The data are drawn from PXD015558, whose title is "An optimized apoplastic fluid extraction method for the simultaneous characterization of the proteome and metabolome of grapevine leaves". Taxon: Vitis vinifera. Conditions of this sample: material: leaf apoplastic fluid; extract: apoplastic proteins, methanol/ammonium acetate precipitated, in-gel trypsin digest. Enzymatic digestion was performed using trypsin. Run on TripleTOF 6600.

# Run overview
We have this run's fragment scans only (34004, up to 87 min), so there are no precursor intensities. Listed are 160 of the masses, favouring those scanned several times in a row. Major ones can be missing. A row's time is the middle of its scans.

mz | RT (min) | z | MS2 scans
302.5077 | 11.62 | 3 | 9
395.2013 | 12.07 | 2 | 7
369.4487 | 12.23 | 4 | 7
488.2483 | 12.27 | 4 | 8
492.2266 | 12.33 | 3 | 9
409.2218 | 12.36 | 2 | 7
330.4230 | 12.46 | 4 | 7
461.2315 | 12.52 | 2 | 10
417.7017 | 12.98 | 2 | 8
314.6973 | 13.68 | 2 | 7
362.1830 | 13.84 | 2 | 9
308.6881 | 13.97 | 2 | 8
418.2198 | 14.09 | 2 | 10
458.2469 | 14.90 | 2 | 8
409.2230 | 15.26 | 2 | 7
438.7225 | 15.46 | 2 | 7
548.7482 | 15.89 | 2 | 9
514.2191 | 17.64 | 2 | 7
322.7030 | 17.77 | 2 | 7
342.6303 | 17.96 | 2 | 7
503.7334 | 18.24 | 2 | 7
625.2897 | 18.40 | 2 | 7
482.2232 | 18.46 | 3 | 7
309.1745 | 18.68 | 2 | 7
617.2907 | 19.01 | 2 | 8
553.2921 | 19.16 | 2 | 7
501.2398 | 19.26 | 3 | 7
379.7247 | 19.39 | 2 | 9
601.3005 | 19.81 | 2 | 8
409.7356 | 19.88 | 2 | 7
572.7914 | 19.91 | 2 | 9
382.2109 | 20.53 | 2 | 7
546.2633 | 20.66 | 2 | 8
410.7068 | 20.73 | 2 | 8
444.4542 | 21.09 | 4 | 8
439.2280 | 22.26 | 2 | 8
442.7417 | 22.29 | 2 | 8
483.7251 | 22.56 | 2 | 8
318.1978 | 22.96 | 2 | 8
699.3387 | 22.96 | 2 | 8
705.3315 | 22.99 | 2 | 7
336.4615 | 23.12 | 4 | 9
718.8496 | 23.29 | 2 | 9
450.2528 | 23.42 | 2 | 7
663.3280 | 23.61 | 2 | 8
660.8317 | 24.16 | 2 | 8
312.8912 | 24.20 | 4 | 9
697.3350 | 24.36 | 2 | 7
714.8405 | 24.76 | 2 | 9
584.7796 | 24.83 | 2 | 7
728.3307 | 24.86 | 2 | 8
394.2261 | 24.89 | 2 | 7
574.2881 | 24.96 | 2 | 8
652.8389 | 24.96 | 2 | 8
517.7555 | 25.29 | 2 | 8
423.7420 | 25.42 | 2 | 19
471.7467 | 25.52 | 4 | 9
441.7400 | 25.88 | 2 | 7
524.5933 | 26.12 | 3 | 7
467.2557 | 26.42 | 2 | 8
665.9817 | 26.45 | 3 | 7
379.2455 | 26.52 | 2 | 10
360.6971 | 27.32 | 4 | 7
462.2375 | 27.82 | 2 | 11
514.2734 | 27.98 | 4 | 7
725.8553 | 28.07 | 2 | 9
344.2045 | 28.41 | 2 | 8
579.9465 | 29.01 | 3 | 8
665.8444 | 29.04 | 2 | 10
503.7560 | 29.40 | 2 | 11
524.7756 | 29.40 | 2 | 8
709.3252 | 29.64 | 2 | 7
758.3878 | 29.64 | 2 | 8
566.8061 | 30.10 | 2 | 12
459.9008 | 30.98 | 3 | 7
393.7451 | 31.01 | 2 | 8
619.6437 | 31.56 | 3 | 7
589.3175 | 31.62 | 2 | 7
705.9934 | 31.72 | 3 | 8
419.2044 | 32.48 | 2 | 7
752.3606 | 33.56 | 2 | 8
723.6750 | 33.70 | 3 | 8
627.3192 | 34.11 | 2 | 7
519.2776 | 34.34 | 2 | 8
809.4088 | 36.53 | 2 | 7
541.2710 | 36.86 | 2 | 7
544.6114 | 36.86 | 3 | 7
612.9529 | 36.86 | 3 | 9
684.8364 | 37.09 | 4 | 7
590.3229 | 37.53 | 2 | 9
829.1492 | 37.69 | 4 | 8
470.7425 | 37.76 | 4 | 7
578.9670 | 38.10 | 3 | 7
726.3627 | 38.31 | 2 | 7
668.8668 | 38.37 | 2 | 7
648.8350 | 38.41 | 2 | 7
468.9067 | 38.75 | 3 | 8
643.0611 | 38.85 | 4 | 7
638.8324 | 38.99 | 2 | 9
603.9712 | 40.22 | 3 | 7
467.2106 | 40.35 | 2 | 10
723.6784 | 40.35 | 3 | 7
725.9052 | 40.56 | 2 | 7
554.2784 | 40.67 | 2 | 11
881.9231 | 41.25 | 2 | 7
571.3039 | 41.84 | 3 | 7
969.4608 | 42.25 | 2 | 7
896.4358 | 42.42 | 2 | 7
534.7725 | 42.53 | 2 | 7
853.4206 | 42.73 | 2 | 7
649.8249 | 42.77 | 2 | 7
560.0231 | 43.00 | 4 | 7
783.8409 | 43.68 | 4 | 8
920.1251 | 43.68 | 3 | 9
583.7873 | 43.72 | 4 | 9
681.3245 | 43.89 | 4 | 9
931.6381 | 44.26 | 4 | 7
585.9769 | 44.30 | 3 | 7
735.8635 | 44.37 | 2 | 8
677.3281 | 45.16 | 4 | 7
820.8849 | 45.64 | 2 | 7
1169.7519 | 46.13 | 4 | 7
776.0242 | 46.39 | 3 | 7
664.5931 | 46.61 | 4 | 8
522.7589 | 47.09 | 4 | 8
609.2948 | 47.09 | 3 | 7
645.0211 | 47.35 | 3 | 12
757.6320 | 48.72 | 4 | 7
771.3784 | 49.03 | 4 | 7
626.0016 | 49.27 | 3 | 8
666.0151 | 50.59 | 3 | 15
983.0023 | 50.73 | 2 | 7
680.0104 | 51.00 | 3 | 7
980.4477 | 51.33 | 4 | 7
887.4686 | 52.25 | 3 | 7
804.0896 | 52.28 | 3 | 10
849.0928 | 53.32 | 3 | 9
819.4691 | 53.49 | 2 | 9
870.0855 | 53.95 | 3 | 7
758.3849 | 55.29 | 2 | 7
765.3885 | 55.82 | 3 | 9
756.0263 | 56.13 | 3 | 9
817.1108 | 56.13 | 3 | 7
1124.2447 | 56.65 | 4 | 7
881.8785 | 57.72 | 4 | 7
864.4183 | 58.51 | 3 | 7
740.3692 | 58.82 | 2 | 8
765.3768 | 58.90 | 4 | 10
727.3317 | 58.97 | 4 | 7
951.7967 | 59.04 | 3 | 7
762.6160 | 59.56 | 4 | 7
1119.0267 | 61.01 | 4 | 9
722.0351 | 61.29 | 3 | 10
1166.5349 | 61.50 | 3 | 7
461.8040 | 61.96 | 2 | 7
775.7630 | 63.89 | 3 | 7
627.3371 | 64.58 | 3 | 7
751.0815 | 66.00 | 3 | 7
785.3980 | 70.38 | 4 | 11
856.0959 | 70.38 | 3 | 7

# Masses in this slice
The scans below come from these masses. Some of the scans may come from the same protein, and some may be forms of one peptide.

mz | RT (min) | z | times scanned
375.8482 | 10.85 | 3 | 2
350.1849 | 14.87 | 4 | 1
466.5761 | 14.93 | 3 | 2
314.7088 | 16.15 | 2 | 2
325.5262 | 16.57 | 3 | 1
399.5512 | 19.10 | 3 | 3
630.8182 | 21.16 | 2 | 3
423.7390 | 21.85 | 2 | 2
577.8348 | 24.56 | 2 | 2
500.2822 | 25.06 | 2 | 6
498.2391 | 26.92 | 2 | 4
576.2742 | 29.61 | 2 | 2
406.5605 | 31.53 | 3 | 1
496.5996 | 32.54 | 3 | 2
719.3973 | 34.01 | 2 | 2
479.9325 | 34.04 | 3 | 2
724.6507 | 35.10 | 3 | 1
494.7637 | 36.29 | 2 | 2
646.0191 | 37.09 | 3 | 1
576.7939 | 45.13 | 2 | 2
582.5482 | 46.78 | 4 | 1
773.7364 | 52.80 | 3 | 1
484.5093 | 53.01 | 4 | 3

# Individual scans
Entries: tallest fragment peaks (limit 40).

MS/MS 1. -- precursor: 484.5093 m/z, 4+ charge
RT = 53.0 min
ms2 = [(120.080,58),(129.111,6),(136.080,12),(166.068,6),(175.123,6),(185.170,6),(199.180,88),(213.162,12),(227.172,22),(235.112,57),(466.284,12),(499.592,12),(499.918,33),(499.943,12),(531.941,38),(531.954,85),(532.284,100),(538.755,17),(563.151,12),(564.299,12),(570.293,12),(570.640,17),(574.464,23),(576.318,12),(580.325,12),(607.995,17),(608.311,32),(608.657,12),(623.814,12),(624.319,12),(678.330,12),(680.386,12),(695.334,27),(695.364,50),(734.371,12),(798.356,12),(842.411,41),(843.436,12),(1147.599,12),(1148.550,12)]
Assignment: IIDPHLVASFFDNYKR [0.99]
Annotated peaks:
| m/z | ion |
|---|---|
| 175.123 | y1 |
| 466.284 | y3 |
| 580.325 | y4 |
| 695.334 | y5 |
| 842.411 | y6 |
| 538.755 | y8++ |
| 623.814 | y10++ |
| 499.592 | y12+++ |
| 531.941 | y13+++ |
| 570.293 | y14+++ |
| 607.995 | y15+++ |
| 227.172 | b2 |
| 576.318 | b5 |
| 678.330 | b12++ |
| 199.180 | a2 |
| 213.162 | internal LV |
| 235.112 | internal SF |
| 120.080 | imm. F |
| 129.111 | imm. R |
| 624.319 | y10++ 13C |

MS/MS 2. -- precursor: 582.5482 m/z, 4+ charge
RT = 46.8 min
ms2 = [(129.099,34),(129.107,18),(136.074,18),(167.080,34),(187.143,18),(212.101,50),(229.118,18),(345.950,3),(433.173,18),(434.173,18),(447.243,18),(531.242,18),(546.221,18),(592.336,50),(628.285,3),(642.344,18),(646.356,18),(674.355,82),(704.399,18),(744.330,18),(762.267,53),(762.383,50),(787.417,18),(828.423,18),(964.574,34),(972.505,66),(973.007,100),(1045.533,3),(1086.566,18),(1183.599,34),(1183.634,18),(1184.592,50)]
Assignment: KLPDGYIEEVPNPIWEYHK [0.90]
Annotated peaks:
| m/z | ion |
|---|---|
| 447.243 | y3 |
| 762.383 | y5 |
| 972.505 | y7 |
| 1086.566 | y8 |
| 1183.599 | y9 |
| 674.355 | b6 |
| 787.417 | b7 |
| 1045.533 | b9 |
| 129.107 | y1-H2O |
| 744.330 | y5-H2O |
| 646.356 | a6 |
| 433.173 | internal PDGY |
| 136.074 | imm. Y |
| 1184.592 | y9 13C |

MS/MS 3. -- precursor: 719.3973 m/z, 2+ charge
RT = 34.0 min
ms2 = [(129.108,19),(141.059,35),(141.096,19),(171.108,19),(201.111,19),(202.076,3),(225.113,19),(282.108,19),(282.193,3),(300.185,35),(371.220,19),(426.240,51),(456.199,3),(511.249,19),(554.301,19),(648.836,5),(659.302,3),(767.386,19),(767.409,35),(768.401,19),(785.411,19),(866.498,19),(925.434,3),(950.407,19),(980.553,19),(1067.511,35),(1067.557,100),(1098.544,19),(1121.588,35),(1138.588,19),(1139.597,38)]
Assignment: VSLASNVNNLPGPR [0.99]
Annotated peaks:
| m/z | ion |
|---|---|
| 426.240 | y4 |
| 767.409 | y7 |
| 866.498 | y8 |
| 980.553 | y9 |
| 1067.557 | y10 |
| 1138.588 | y11 |
| 300.185 | b3 |
| 371.220 | b4 |
| 785.411 | b8 |
| 1121.588 | y11-NH3 |
| 554.301 | b6-H2O |
| 768.401 | b8-NH3 |

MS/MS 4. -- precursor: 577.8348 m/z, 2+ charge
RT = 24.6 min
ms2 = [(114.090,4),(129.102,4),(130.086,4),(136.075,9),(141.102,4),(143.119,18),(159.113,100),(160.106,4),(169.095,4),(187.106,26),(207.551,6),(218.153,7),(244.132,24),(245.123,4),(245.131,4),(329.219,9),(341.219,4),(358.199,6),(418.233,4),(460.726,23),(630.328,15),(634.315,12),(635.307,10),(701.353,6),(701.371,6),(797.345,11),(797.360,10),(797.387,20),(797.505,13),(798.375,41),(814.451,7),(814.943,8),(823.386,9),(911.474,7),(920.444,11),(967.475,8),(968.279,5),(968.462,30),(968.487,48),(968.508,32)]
Assignment: AVAVIAGNANVR [0.90]
Annotated peaks:
| m/z | ion |
|---|---|
| 630.328 | y6 |
| 701.371 | y7 |
| 814.451 | y8 |
| 341.219 | b4 |
| 143.119 | a2 |
Probably co-isolated: SVGIYTDAEAK (2+, m/z 577.29): b2 187.106, y2 218.153, b3 244.132, y4 418.233, y7 797.360, y9 967.475

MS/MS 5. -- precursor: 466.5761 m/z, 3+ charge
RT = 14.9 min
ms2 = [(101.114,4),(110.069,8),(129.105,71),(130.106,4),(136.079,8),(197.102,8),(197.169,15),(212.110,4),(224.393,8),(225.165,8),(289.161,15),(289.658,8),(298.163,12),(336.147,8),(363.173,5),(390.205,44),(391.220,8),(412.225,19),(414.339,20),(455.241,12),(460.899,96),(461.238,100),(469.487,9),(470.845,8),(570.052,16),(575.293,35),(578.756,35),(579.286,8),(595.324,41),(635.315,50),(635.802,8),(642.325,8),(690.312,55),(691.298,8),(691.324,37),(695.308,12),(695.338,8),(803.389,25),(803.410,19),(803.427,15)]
Assignment: KIESHIDNATGGR [0.99]
Annotated peaks:
| m/z | ion |
|---|---|
| 289.161 | y3 |
| 390.205 | y4 |
| 461.238 | y5 |
| 575.293 | y6 |
| 690.312 | y7 |
| 803.410 | y8 |
| 578.756 | y11++ |
| 635.315 | y12++ |
| 595.324 | b5 |
| 298.163 | b5++ |
| 412.225 | b7++ |
| 225.165 | b2-NH3 |
| 289.658 | b5-NH3++ |
| 460.899 | parent-NH3+++ |
| 110.069 | imm. H |
| 691.324 | y7 13C |

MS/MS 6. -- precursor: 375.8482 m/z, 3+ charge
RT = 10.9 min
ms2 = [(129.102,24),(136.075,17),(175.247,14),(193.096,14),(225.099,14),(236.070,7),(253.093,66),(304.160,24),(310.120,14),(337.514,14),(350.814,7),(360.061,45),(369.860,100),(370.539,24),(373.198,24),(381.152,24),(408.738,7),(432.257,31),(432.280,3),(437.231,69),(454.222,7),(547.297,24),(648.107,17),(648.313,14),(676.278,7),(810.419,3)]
Assignment: DHGAPTDKER [0.99]
Annotated peaks:
| m/z | ion |
|---|---|
| 304.160 | y2 |
| 432.257 | y3 |
| 547.297 | y4 |
| 648.313 | y5 |
| 373.198 | y6++ |
| 437.231 | y8++ |
| 253.093 | b2 |
| 310.120 | b3 |
| 381.152 | b4 |
| 676.278 | b7-H2O |
| 225.099 | a2 |

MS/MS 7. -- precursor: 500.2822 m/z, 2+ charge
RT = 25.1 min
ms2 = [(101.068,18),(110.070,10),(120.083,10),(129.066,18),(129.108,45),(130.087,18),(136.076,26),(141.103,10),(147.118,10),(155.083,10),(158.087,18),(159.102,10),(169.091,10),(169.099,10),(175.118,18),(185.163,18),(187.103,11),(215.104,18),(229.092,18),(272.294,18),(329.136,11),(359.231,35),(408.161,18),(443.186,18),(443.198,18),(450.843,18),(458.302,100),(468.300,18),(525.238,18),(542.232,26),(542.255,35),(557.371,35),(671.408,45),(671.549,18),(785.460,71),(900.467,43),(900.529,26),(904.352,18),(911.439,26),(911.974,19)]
Assignment: VDNNVVALR [0.99]
Annotated peaks:
| m/z | ion |
|---|---|
| 175.118 | y1 |
| 359.231 | y3 |
| 458.302 | y4 |
| 557.371 | y5 |
| 671.408 | y6 |
| 785.460 | y7 |
| 900.467 | y8 |
| 215.104 | b2 |
| 329.136 | b3 |
| 443.186 | b4 |
| 542.255 | b5 |
| 158.087 | y1-NH3 |
| 525.238 | b5-NH3 |
| 187.103 | a2 |
| 229.092 | internal NN |

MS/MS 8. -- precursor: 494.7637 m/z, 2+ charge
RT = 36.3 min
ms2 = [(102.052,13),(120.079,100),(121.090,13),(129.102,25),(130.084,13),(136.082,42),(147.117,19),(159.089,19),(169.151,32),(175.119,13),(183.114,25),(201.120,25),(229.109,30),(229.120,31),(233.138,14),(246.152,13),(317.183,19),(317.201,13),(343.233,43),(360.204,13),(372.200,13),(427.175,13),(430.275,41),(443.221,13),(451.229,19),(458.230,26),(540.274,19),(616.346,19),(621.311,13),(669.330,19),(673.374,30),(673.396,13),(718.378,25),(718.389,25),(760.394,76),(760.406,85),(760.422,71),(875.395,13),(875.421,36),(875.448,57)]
Assignment: LDSGWLAAR [0.99]
Annotated peaks:
| m/z | ion |
|---|---|
| 175.119 | y1 |
| 246.152 | y2 |
| 317.201 | y3 |
| 430.275 | y4 |
| 616.346 | y5 |
| 673.374 | y6 |
| 760.406 | y7 |
| 875.448 | y8 |
| 229.120 | b2 |
| 372.200 | y7-NH3++ |
| 201.120 | a2 |
| 159.089 | imm. W |

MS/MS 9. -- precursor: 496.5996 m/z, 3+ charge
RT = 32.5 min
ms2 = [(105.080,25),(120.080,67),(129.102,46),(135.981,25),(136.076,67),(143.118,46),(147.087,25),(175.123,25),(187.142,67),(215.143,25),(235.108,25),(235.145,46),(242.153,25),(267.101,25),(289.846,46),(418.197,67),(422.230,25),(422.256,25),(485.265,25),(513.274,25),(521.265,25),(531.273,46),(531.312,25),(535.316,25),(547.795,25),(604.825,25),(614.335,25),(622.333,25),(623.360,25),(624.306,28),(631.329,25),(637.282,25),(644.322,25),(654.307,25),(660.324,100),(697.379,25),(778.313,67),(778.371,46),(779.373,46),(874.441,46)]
Assignment: VYLHTTIELENR [0.85] / VYLHTTLELENR [0.15]
Annotated peaks under the best match:
| m/z | ion |
|---|---|
| 175.123 | y1 |
| 418.197 | y3 |
| 531.273 | y4 |
| 660.324 | y5 |
| 874.441 | y7 |
| 513.274 | b4 |
| 614.335 | b5 |
| 547.795 | y9-H2O++ |
| 604.825 | y10-NH3++ |
| 697.379 | b6-H2O |
| 235.145 | a2 |
| 136.076 | imm. Y |

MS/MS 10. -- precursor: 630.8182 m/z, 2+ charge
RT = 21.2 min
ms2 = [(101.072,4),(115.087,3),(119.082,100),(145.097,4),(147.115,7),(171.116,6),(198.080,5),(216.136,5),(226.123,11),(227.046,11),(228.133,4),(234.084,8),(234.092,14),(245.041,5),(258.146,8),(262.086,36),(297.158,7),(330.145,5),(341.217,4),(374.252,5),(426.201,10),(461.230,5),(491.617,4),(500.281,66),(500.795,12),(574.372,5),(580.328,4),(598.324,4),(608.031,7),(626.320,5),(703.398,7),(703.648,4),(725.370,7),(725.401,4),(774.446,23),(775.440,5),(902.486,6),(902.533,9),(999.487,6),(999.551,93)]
Assignment: TC(cam)PQAESIVQK [0.99]
Annotated peaks:
| m/z | ion |
|---|---|
| 147.115 | y1 |
| 374.252 | y3 |
| 574.372 | y5 |
| 703.398 | y6 |
| 774.446 | y7 |
| 902.486 | y8 |
| 999.551 | y9 |
| 500.281 | y9++ |
| 262.086 | b2 |
| 258.146 | y2-NH3 |
| 234.092 | a2 |
| 226.123 | internal PQ |
| 228.133 | internal VQ |
| 297.158 | internal PQA |
| 341.217 | internal IVQ |
| 426.201 | internal PQAE |
| 626.320 | internal PQAESI |
| 101.072 | imm. Q |
| 775.440 | y7 13C |

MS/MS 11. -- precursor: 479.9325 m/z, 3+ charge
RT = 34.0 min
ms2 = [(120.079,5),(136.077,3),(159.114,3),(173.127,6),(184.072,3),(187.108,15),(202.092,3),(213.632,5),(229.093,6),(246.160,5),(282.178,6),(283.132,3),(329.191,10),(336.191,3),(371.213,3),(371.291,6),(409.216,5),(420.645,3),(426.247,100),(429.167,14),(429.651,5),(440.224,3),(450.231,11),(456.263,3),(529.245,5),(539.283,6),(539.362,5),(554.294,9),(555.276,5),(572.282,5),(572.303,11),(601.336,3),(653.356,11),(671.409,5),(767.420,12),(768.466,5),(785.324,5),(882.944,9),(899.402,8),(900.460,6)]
Assignment: VSLASNVNNLPGPR [0.90]
Annotated peaks:
| m/z | ion |
|---|---|
| 329.191 | y3 |
| 426.247 | y4 |
| 213.632 | y4++ |
| 767.420 | y7 |
| 187.108 | b2 |
| 572.303 | b6 |
| 409.216 | y4-NH3 |
| 282.178 | b3-H2O |
| 554.294 | b6-H2O |
| 555.276 | b6-NH3 |
| 159.114 | a2 |
| 229.093 | internal NN |

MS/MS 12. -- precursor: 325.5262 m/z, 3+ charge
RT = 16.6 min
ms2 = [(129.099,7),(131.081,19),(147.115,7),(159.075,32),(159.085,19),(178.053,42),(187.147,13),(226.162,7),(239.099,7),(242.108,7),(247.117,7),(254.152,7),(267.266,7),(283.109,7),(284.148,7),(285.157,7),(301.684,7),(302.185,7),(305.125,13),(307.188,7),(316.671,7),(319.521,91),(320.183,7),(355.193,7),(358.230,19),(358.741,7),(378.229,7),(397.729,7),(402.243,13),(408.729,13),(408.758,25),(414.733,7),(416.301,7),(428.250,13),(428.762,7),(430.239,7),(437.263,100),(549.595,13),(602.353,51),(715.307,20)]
Assignment: TGTLGEIRK [0.99]
Annotated peaks:
| m/z | ion |
|---|---|
| 147.115 | y1 |
| 416.301 | y3 |
| 602.353 | y5 |
| 301.684 | y5++ |
| 358.230 | y6++ |
| 408.758 | y7++ |
| 437.263 | y8++ |
| 159.075 | b2 |
| 430.239 | b5 |
| 414.733 | b8++ |
| 428.250 | y8-H2O++ |
| 428.762 | y8-NH3++ |
| 242.108 | b3-H2O |
| 355.193 | b4-H2O |
| 131.081 | a2 |
| 402.243 | a5 |
| 319.521 | parent-H2O+++ |

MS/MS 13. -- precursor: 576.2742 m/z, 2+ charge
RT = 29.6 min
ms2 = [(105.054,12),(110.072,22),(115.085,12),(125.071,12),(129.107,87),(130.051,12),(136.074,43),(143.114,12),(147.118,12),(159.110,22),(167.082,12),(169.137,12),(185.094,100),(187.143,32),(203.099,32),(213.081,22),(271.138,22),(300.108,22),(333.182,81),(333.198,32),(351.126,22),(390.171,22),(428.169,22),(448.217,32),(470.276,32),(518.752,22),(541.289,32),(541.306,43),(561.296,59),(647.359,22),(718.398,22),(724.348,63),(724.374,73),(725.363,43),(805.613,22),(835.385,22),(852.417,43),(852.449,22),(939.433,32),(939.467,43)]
Assignment: DPSQYLDGTR [0.99]
Annotated peaks:
| m/z | ion |
|---|---|
| 333.182 | y3 |
| 448.217 | y4 |
| 561.296 | y5 |
| 724.374 | y6 |
| 852.417 | y7 |
| 939.467 | y8 |
| 518.752 | y9++ |
| 213.081 | b2 |
| 300.108 | b3 |
| 428.169 | b4 |
| 835.385 | y7-NH3 |
| 185.094 | a2 |
| 136.074 | imm. Y |

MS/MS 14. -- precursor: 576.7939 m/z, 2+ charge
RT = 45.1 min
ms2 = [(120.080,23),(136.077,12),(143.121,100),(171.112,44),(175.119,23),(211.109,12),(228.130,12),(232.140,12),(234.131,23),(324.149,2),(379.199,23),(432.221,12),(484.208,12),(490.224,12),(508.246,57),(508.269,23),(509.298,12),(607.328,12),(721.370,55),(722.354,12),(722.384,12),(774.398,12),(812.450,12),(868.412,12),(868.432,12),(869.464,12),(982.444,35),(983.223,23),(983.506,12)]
Assignment: GLNFNVEFGR [0.99]
Annotated peaks:
| m/z | ion |
|---|---|
| 175.119 | y1 |
| 232.140 | y2 |
| 379.199 | y3 |
| 508.246 | y4 |
| 607.328 | y5 |
| 721.370 | y6 |
| 868.432 | y7 |
| 982.444 | y8 |
| 171.112 | b2 |
| 432.221 | b4 |
| 774.398 | b7 |
| 490.224 | y4-H2O |
| 143.121 | a2 |
| 228.130 | internal LN |
| 120.080 | imm. F |
| 722.384 | y6 13C |

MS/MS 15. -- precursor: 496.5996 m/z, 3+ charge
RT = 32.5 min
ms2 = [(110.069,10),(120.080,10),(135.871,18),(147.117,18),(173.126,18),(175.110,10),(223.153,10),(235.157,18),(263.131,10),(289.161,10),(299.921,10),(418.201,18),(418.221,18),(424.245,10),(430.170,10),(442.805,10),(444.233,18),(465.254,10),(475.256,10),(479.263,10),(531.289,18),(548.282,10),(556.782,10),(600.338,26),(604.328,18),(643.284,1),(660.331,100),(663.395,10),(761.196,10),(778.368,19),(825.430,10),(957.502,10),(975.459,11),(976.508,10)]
Assignment: VYLHTTIELENR [0.85] / VYLHTTLELENR [0.15]
Annotated peaks under the best match:
| m/z | ion |
|---|---|
| 289.161 | y2 |
| 418.201 | y3 |
| 531.289 | y4 |
| 660.331 | y5 |
| 556.782 | y9++ |
| 263.131 | b2 |
| 957.502 | b8 |
| 479.263 | b8++ |
| 600.338 | b10++ |
| 643.284 | y5-NH3 |
| 548.282 | y9-NH3++ |
| 604.328 | y10-H2O++ |
| 110.069 | imm. H |

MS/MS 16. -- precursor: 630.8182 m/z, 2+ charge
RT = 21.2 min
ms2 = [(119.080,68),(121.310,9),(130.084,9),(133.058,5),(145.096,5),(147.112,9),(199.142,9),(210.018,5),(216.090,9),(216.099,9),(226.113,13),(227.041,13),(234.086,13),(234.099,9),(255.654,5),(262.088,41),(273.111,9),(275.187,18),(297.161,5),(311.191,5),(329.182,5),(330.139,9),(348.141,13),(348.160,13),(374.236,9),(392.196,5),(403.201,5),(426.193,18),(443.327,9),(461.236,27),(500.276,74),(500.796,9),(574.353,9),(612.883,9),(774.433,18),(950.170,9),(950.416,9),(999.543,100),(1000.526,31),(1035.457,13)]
The same precursor as scan 10 and at about the same time. Recurring here: scan 10's b2, y1, y7, y9 and y9++.
Assignment: TC(cam)PQAESIVQK [0.99]
Annotated peaks:
| m/z | ion |
|---|---|
| 147.112 | y1 |
| 374.236 | y3 |
| 574.353 | y5 |
| 774.433 | y7 |
| 999.543 | y9 |
| 500.276 | y9++ |
| 262.088 | b2 |
| 130.084 | y1-NH3 |
| 234.086 | a2 |
| 226.113 | internal PQ |
| 426.193 | internal PQAE |

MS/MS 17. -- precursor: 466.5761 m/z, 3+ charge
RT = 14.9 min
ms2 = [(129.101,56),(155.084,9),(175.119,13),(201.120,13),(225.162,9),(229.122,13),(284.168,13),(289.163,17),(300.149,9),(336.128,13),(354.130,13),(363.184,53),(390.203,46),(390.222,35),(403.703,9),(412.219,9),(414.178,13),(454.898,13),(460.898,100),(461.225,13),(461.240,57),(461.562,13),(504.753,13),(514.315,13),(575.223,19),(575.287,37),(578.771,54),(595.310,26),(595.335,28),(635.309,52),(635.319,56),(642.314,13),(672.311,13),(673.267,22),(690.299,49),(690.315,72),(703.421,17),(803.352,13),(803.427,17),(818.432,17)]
Same precursor as scan 5 and at about the same time. Recurring here: scan 5's b7++, y3, y4, y5, y6, y7, y8 and y12++.
Assignment: KIESHIDNATGGR [0.99]
Annotated peaks:
| m/z | ion |
|---|---|
| 175.119 | y1 |
| 289.163 | y3 |
| 390.203 | y4 |
| 461.240 | y5 |
| 575.287 | y6 |
| 690.315 | y7 |
| 803.427 | y8 |
| 578.771 | y11++ |
| 635.309 | y12++ |
| 595.310 | b5 |
| 412.219 | b7++ |
| 504.753 | b9++ |
| 672.311 | y7-H2O |
| 673.267 | y7-NH3 |
| 225.162 | b2-NH3 |
| 403.703 | b7-NH3++ |
| 460.898 | parent-NH3+++ |
| 201.120 | internal ID-CO |
| 229.122 | internal ID |
| 461.225 | parent-NH3+++ 13C |
| 461.562 | parent-NH3+++ 13C2 |

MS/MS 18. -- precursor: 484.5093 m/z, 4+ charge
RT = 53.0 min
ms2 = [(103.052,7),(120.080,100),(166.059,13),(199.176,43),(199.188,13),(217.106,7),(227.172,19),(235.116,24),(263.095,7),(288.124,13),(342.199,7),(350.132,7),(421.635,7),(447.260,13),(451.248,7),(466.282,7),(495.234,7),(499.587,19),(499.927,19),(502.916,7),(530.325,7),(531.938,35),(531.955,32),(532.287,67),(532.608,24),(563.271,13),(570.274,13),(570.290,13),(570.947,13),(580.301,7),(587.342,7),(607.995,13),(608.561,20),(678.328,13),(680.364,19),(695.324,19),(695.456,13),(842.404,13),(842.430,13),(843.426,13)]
Same precursor as scan 1 and at about the same time. Recurring here: scan 1's b12++, y3, y5, y6, y12+++, y13+++, y14+++ and y15+++.
Assignment: IIDPHLVASFFDNYKR [0.99]
Annotated peaks:
| m/z | ion |
|---|---|
| 466.282 | y3 |
| 580.301 | y4 |
| 695.324 | y5 |
| 842.404 | y6 |
| 495.234 | y7++ |
| 680.364 | y11++ |
| 499.587 | y12+++ |
| 531.938 | y13+++ |
| 570.290 | y14+++ |
| 607.995 | y15+++ |
| 227.172 | b2 |
| 342.199 | b3 |
| 678.328 | b12++ |
| 563.271 | y4-NH3 |
| 199.176 | a2 |
| 235.116 | internal PH |
| 263.095 | internal FD |
| 447.260 | internal PHLV |
| 120.080 | imm. F |
| 499.927 | y12+++ 13C |

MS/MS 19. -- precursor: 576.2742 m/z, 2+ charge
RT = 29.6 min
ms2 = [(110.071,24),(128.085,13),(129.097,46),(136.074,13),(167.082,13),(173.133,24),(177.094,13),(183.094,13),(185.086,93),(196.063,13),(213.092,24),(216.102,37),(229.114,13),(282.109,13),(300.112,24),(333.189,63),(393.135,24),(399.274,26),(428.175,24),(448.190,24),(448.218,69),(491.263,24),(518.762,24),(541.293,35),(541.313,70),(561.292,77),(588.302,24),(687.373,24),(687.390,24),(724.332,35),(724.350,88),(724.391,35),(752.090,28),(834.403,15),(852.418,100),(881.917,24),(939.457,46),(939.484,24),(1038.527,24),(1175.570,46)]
The same precursor as scan 13 and at about the same time. Shared peaks include that scan's b3, b4, y3, y4, y5, y7, y8 and y9++.
Assignment: DPSQYLDGTR [0.99]
Annotated peaks:
| m/z | ion |
|---|---|
| 333.189 | y3 |
| 448.218 | y4 |
| 561.292 | y5 |
| 724.350 | y6 |
| 852.418 | y7 |
| 939.457 | y8 |
| 518.762 | y9++ |
| 213.092 | b2 |
| 300.112 | b3 |
| 428.175 | b4 |
| 834.403 | y7-H2O |
| 282.109 | b3-H2O |
| 185.086 | a2 |
| 216.102 | internal SQ |
| 229.114 | internal LD |
| 136.074 | imm. Y |

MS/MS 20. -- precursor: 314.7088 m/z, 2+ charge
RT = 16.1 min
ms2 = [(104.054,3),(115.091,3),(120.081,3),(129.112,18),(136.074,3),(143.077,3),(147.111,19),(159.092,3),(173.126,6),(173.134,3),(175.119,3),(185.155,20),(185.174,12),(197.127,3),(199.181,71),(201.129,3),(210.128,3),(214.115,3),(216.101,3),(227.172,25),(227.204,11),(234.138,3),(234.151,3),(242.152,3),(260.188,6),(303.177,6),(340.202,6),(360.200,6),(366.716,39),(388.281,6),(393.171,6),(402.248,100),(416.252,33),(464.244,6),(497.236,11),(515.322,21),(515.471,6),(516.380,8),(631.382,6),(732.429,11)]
Assignment: no confident match

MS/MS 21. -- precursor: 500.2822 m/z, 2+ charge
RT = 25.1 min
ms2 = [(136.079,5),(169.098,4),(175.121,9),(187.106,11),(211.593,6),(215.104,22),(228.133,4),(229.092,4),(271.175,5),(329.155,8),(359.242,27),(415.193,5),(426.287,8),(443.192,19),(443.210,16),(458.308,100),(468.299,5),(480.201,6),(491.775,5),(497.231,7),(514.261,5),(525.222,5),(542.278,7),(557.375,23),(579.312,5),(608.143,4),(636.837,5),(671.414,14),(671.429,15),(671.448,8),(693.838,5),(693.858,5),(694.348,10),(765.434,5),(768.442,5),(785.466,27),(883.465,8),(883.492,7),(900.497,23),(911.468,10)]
The same precursor as scan 7 and at about the same time. Recurring here: scan 7's b2, b4, y1, y4, y5, y6 and y7.
Assignment: VDNNVVALR [0.99]
Annotated peaks:
| m/z | ion |
|---|---|
| 175.121 | y1 |
| 359.242 | y3 |
| 458.308 | y4 |
| 557.375 | y5 |
| 671.414 | y6 |
| 785.466 | y7 |
| 900.497 | y8 |
| 215.104 | b2 |
| 329.155 | b3 |
| 443.192 | b4 |
| 542.278 | b5 |
| 271.175 | y2-NH3 |
| 768.442 | y7-NH3 |
| 883.465 | y8-NH3 |
| 525.222 | b5-NH3 |
| 694.348 | b7-H2O |
| 187.106 | a2 |
| 415.193 | a4 |
| 514.261 | a5 |
| 491.775 | parent-NH3++ |
| 229.092 | internal NN |

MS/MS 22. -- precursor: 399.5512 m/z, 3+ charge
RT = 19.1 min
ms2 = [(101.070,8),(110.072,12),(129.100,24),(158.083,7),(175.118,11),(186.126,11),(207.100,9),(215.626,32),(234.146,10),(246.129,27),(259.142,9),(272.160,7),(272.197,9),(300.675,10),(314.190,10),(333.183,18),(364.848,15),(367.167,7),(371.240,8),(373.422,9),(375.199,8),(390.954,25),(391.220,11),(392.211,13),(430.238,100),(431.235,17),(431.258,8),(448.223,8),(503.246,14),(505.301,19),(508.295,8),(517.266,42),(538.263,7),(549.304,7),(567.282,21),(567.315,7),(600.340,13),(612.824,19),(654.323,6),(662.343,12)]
Assignment: TQHLSISPSAR [0.99]
Annotated peaks:
| m/z | ion |
|---|---|
| 175.118 | y1 |
| 333.183 | y3 |
| 430.238 | y4 |
| 215.626 | y4++ |
| 517.266 | y5 |
| 259.142 | y5++ |
| 367.167 | b3 |
| 567.282 | b5 |
| 662.343 | b6-H2O |
| 375.199 | b7-H2O++ |
| 503.246 | b10-NH3++ |
| 101.070 | imm. Q |
| 110.072 | imm. H |
| 431.235 | y4 13C |

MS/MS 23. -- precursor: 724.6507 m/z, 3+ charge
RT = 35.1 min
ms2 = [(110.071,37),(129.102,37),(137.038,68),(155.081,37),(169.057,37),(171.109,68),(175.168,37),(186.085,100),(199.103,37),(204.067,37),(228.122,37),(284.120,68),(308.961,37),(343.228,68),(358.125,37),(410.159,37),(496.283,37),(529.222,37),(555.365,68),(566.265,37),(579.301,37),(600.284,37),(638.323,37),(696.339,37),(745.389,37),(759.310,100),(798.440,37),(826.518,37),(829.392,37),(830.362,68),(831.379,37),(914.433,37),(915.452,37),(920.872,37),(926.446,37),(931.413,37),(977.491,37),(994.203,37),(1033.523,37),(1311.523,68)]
Assignment: GQFYDHLHDQTAGFYGC(cam)R [0.90]
Annotated peaks:
| m/z | ion |
|---|---|
| 759.310 | y6 |
| 830.362 | y7 |
| 931.413 | y8 |
| 1311.523 | y11 |
| 186.085 | b2 |
| 169.057 | b2-NH3 |
| 110.071 | imm. H |
| 831.379 | y7 13C |

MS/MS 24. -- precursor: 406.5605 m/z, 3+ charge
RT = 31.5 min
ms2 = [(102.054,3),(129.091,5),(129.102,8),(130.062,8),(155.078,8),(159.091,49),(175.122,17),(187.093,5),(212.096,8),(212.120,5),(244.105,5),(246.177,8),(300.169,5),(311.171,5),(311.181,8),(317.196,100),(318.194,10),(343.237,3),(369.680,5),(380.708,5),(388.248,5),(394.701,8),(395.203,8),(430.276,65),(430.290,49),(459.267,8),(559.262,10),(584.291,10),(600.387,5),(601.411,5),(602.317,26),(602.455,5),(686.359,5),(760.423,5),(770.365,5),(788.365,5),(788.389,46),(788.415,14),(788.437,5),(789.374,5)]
Relative to scan 8, this peptide measures about 229.15 Da heavier. Shared peaks include that scan's y1, y3, y4 and y7.
Assignment: TKLDSGWLAAR [0.99]
Annotated peaks:
| m/z | ion |
|---|---|
| 175.122 | y1 |
| 317.196 | y3 |
| 430.276 | y4 |
| 760.423 | y7 |
| 380.708 | y7++ |
| 343.237 | b3 |
| 602.317 | b6 |
| 788.389 | b7 |
| 394.701 | b7++ |
| 300.169 | y3-NH3 |
| 584.291 | b6-H2O |
| 770.365 | b7-H2O |
| 244.105 | internal GW |
| 159.091 | imm. W |
| 318.194 | y3 13C |
| 395.203 | b7++ 13C |

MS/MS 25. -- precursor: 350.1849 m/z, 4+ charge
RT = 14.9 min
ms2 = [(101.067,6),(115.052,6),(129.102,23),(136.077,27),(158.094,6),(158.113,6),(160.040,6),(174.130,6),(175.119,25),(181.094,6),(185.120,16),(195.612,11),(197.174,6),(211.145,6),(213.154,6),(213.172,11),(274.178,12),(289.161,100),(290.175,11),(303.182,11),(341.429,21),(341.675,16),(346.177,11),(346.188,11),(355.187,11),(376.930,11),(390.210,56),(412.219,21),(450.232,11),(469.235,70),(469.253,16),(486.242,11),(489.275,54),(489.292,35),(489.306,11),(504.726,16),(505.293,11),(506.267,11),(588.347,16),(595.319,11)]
The same neutral mass as scan 5, at another charge and at about the same time. Recurring here: scan 5's b5, b7++, y3 and y4.
Assignment: KIESHIDNATGGR [0.99]
Annotated peaks:
| m/z | ion |
|---|---|
| 175.119 | y1 |
| 289.161 | y3 |
| 390.210 | y4 |
| 195.612 | y4++ |
| 595.319 | b5 |
| 412.219 | b7++ |
| 469.235 | b8++ |
| 158.094 | y1-NH3 |
| 346.188 | b6-NH3++ |
| 115.052 | internal GG |

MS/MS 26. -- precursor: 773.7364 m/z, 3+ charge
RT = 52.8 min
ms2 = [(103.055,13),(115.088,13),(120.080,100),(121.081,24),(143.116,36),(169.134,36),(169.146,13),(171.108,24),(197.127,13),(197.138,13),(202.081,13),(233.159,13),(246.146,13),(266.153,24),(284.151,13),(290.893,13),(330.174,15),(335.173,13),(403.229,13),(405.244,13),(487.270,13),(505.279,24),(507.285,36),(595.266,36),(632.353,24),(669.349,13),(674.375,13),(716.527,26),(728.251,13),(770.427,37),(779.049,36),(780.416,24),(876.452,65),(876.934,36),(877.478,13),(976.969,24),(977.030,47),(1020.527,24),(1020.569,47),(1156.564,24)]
Assignment: GIPVSNPDGPLDHQLFLLC(cam)AR [0.90]
Annotated peaks:
| m/z | ion |
|---|---|
| 632.353 | y5 |
| 1020.569 | y8 |
| 770.427 | y13++ |
| 876.452 | y15++ |
| 976.969 | y17++ |
| 171.108 | b2 |
| 780.416 | b8 |
| 143.116 | a2 |
| 595.266 | internal PDGPLD |
| 120.080 | imm. F |
| 121.081 | imm. F 13C |

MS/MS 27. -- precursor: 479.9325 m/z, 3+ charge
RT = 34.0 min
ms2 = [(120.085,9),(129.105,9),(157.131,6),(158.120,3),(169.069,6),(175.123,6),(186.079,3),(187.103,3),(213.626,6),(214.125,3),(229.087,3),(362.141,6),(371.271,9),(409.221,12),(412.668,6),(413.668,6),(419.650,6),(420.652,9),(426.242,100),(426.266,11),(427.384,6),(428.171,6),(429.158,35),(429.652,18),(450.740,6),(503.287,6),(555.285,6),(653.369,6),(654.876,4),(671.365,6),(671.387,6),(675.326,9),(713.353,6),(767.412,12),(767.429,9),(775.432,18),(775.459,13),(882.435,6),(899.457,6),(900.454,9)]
Same precursor as scan 11 and at about the same time. Recurring here: scan 11's b2, y4, y4++ and y7.
Assignment: VSLASNVNNLPGPR [0.90]
Annotated peaks:
| m/z | ion |
|---|---|
| 175.123 | y1 |
| 426.242 | y4 |
| 213.626 | y4++ |
| 653.369 | y6 |
| 767.412 | y7 |
| 187.103 | b2 |
| 671.365 | b7 |
| 899.457 | b9 |
| 409.221 | y4-NH3 |
| 555.285 | b6-NH3 |
| 882.435 | b9-NH3 |
| 214.125 | y4++ 13C |

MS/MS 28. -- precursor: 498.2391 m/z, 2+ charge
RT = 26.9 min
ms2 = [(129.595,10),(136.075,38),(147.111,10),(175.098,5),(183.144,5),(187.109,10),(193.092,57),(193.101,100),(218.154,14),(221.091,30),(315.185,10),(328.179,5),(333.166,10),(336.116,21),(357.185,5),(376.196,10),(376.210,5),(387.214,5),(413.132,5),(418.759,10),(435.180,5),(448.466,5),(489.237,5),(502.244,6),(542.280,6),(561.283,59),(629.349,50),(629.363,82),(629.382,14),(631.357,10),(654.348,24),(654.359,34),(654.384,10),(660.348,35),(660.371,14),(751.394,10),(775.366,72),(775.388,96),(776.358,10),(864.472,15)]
Assignment: GYDVIDDAK [0.99]
Annotated peaks:
| m/z | ion |
|---|---|
| 147.111 | y1 |
| 218.154 | y2 |
| 333.166 | y3 |
| 561.283 | y5 |
| 660.348 | y6 |
| 775.388 | y7 |
| 221.091 | b2 |
| 336.116 | b3 |
| 435.180 | b4 |
| 193.101 | a2 |
| 489.237 | parent-H2O++ |
| 328.179 | internal DVI |
| 136.075 | imm. Y |

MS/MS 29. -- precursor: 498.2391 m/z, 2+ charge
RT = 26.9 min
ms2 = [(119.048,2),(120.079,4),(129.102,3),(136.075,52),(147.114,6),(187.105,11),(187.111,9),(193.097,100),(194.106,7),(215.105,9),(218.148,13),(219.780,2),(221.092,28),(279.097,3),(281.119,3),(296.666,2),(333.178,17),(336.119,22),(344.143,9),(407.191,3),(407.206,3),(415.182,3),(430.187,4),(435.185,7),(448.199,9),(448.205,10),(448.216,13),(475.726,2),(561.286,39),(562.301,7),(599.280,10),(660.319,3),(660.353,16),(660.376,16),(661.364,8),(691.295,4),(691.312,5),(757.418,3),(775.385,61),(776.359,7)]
The same precursor as scan 28 and at about the same time. Recurring here: that scan's b2, b3, b4, y1, y2, y5, y6 and y7.
Assignment: GYDVIDDAK [0.99]
Annotated peaks:
| m/z | ion |
|---|---|
| 147.114 | y1 |
| 218.148 | y2 |
| 333.178 | y3 |
| 448.205 | y4 |
| 561.286 | y5 |
| 660.353 | y6 |
| 775.385 | y7 |
| 221.092 | b2 |
| 336.119 | b3 |
| 435.185 | b4 |
| 129.102 | y1-H2O |
| 430.187 | y4-H2O |
| 193.097 | a2 |
| 407.191 | a4 |
| 187.105 | internal DV-CO |
| 215.105 | internal DV |
| 279.097 | internal YD |
| 344.143 | internal IDD |
| 415.182 | internal IDDA |
| 136.075 | imm. Y |
| 661.364 | y6 13C |

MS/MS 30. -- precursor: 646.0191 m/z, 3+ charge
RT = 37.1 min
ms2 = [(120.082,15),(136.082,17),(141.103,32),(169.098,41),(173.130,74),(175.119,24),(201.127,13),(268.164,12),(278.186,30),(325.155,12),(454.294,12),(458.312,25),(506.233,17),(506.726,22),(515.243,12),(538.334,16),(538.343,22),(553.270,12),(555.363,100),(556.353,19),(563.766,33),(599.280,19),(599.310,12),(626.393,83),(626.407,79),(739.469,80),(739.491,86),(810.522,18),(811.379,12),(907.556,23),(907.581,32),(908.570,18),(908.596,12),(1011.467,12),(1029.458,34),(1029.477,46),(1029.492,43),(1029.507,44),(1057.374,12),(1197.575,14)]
Assignment: TVQSHFQSNPAIAPGLLR [0.99]
Annotated peaks:
| m/z | ion |
|---|---|
| 175.119 | y1 |
| 458.312 | y4 |
| 555.363 | y5 |
| 278.186 | y5++ |
| 626.393 | y6 |
| 739.491 | y7 |
| 810.522 | y8 |
| 907.581 | y9 |
| 454.294 | y9++ |
| 201.127 | b2 |
| 553.270 | b5 |
| 1029.477 | b9 |
| 515.243 | b9++ |
| 563.766 | b10++ |
| 1197.575 | b11 |
| 599.280 | b11++ |
| 538.334 | y5-NH3 |
| 811.379 | b7-NH3 |
| 1011.467 | b9-H2O |
| 506.233 | b9-H2O++ |
| 506.726 | b9-NH3++ |
| 173.130 | a2 |
| 141.103 | internal PA-CO |
| 169.098 | internal PA |
| 268.164 | internal PGL |
| 120.082 | imm. F |
| 908.570 | y9 13C |
| 908.596 | y9 13C |

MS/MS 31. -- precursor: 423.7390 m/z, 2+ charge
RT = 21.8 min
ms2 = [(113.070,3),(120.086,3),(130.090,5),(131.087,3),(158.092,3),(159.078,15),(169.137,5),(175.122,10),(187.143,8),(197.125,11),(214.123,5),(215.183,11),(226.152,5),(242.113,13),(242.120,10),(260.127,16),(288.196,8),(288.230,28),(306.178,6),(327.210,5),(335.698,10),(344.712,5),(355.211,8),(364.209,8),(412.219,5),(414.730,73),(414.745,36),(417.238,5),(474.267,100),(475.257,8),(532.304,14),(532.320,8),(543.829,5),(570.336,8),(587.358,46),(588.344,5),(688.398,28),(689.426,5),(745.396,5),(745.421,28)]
Relative to scan 12, the neutral mass is about 128.09 Da lighter. Shared peaks include that scan's b2. Moved by the same mass, divided by the ion's charge: that scan's y5 to 474.267 (y4 here), y7++ to 344.712 (y6++ here).
Assignment: TGTLGEIR [0.99]
Annotated peaks:
| m/z | ion |
|---|---|
| 175.122 | y1 |
| 288.196 | y2 |
| 417.238 | y3 |
| 474.267 | y4 |
| 587.358 | y5 |
| 688.398 | y6 |
| 344.712 | y6++ |
| 745.421 | y7 |
| 159.078 | b2 |
| 260.127 | b3 |
| 158.092 | y1-NH3 |
| 570.336 | y5-NH3 |
| 335.698 | y6-H2O++ |
| 364.209 | y7-H2O++ |
| 242.113 | b3-H2O |
| 355.211 | b4-H2O |
| 412.219 | b5-H2O |
| 414.730 | parent-H2O++ |

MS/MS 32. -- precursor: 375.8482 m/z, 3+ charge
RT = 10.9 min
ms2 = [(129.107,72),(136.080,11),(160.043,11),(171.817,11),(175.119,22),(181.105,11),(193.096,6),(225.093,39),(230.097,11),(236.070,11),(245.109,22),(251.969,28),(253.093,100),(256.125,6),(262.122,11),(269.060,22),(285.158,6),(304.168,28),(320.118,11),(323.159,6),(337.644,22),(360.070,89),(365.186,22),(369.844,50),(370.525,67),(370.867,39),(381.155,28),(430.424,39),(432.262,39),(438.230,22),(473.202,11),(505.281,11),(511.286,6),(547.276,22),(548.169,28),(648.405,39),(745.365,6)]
Same precursor as scan 6 and at about the same time. Shared peaks include that scan's b2, b4, y2 and y3.
Assignment: DHGAPTDKER [0.99]
Annotated peaks:
| m/z | ion |
|---|---|
| 175.119 | y1 |
| 304.168 | y2 |
| 432.262 | y3 |
| 547.276 | y4 |
| 745.365 | y6 |
| 253.093 | b2 |
| 381.155 | b4 |
| 225.093 | a2 |
| 369.844 | parent-H2O+++ |

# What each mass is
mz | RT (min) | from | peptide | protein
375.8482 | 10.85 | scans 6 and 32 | DHGAPTDKER | Superoxide dismutase [Cu-Zn] (A0ABY9CHF7)
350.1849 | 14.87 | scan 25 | KIESHIDNATGGR | Mannosylglycoprotein endo-beta-mannosidase (A5AVM0)
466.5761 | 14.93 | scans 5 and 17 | KIESHIDNATGGR | Mannosylglycoprotein endo-beta-mannosidase (A5AVM0)
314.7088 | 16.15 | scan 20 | not assigned | -
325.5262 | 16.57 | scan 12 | TGTLGEIRK | Peroxidase (A0A438CM14)
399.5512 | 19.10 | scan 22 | TQHLSISPSAR | Mannosylglycoprotein endo-beta-mannosidase (A5AVM0)
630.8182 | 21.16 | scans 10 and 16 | TC(cam)PQAESIVQK | Peroxidase (A0A438CM14)
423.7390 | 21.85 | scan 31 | TGTLGEIR | Peroxidase (A0A438CM14)
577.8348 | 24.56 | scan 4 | AVAVIAGNANVR | Superoxide dismutase [Cu-Zn] (A0ABY9CHF7)
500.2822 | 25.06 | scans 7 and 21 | VDNNVVALR | Agglutinin domain-containing protein (A0ABY9C6M9)
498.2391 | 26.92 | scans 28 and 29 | GYDVIDDAK | Peroxidase (A0A438CM14)
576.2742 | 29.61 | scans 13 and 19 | DPSQYLDGTR | Mannosylglycoprotein endo-beta-mannosidase (A5AVM0)
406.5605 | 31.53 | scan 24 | TKLDSGWLAAR | Mannosylglycoprotein endo-beta-mannosidase (A5AVM0)
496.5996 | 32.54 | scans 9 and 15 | VYLHTTIELENR | Mannosylglycoprotein endo-beta-mannosidase (A5AVM0)
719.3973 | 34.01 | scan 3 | VSLASNVNNLPGPR | Peroxidase (A0A438CM14)
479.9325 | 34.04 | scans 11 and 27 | VSLASNVNNLPGPR | Peroxidase (A0A438CM14)
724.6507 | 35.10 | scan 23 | GQFYDHLHDQTAGFYGC(cam)R | Mannosylglycoprotein endo-beta-mannosidase (A5AVM0)
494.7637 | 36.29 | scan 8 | LDSGWLAAR | Mannosylglycoprotein endo-beta-mannosidase (A5AVM0)
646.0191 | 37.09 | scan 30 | TVQSHFQSNPAIAPGLLR | a variant or close relative of Peroxidase (A0A438CM14)
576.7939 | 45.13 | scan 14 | GLNFNVEFGR | a variant or close relative of Peroxidase (A0A438CM14)
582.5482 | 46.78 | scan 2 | KLPDGYIEEVPNPIWEYHK | Mannosylglycoprotein endo-beta-mannosidase (A5AVM0)
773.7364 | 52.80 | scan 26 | GIPVSNPDGPLDHQLFLLC(cam)AR | Mannosylglycoprotein endo-beta-mannosidase (A5AVM0)
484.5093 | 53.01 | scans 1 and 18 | IIDPHLVASFFDNYKR | Mannosylglycoprotein endo-beta-mannosidase (A5AVM0)

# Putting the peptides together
- Scans 1, 2, 5, 8, 9, 13, 15, 17, 18, 19, 22, 23, 24, 25 and 26: 10 peptides of Mannosylglycoprotein endo-beta-mannosidase (VITISV_002311, A5AVM0). These scans cover residues 7-17, 211-238, 267-277, 329-341, 424-444, 504-513, 585-603 and 673-690 of its 973 residues.
- Scans 3, 10, 11, 12, 14, 16, 27, 28, 29, 30 and 31: 7 peptides of Peroxidase (poxN1_5, A0A438CM14) or of its close relatives.
- Scans 4, 6 and 32: 2 peptides of Superoxide dismutase [Cu-Zn] (VitviT2T_012894, A0ABY9CHF7). These scans cover residues 6-17 and 71-80 of its 156 residues.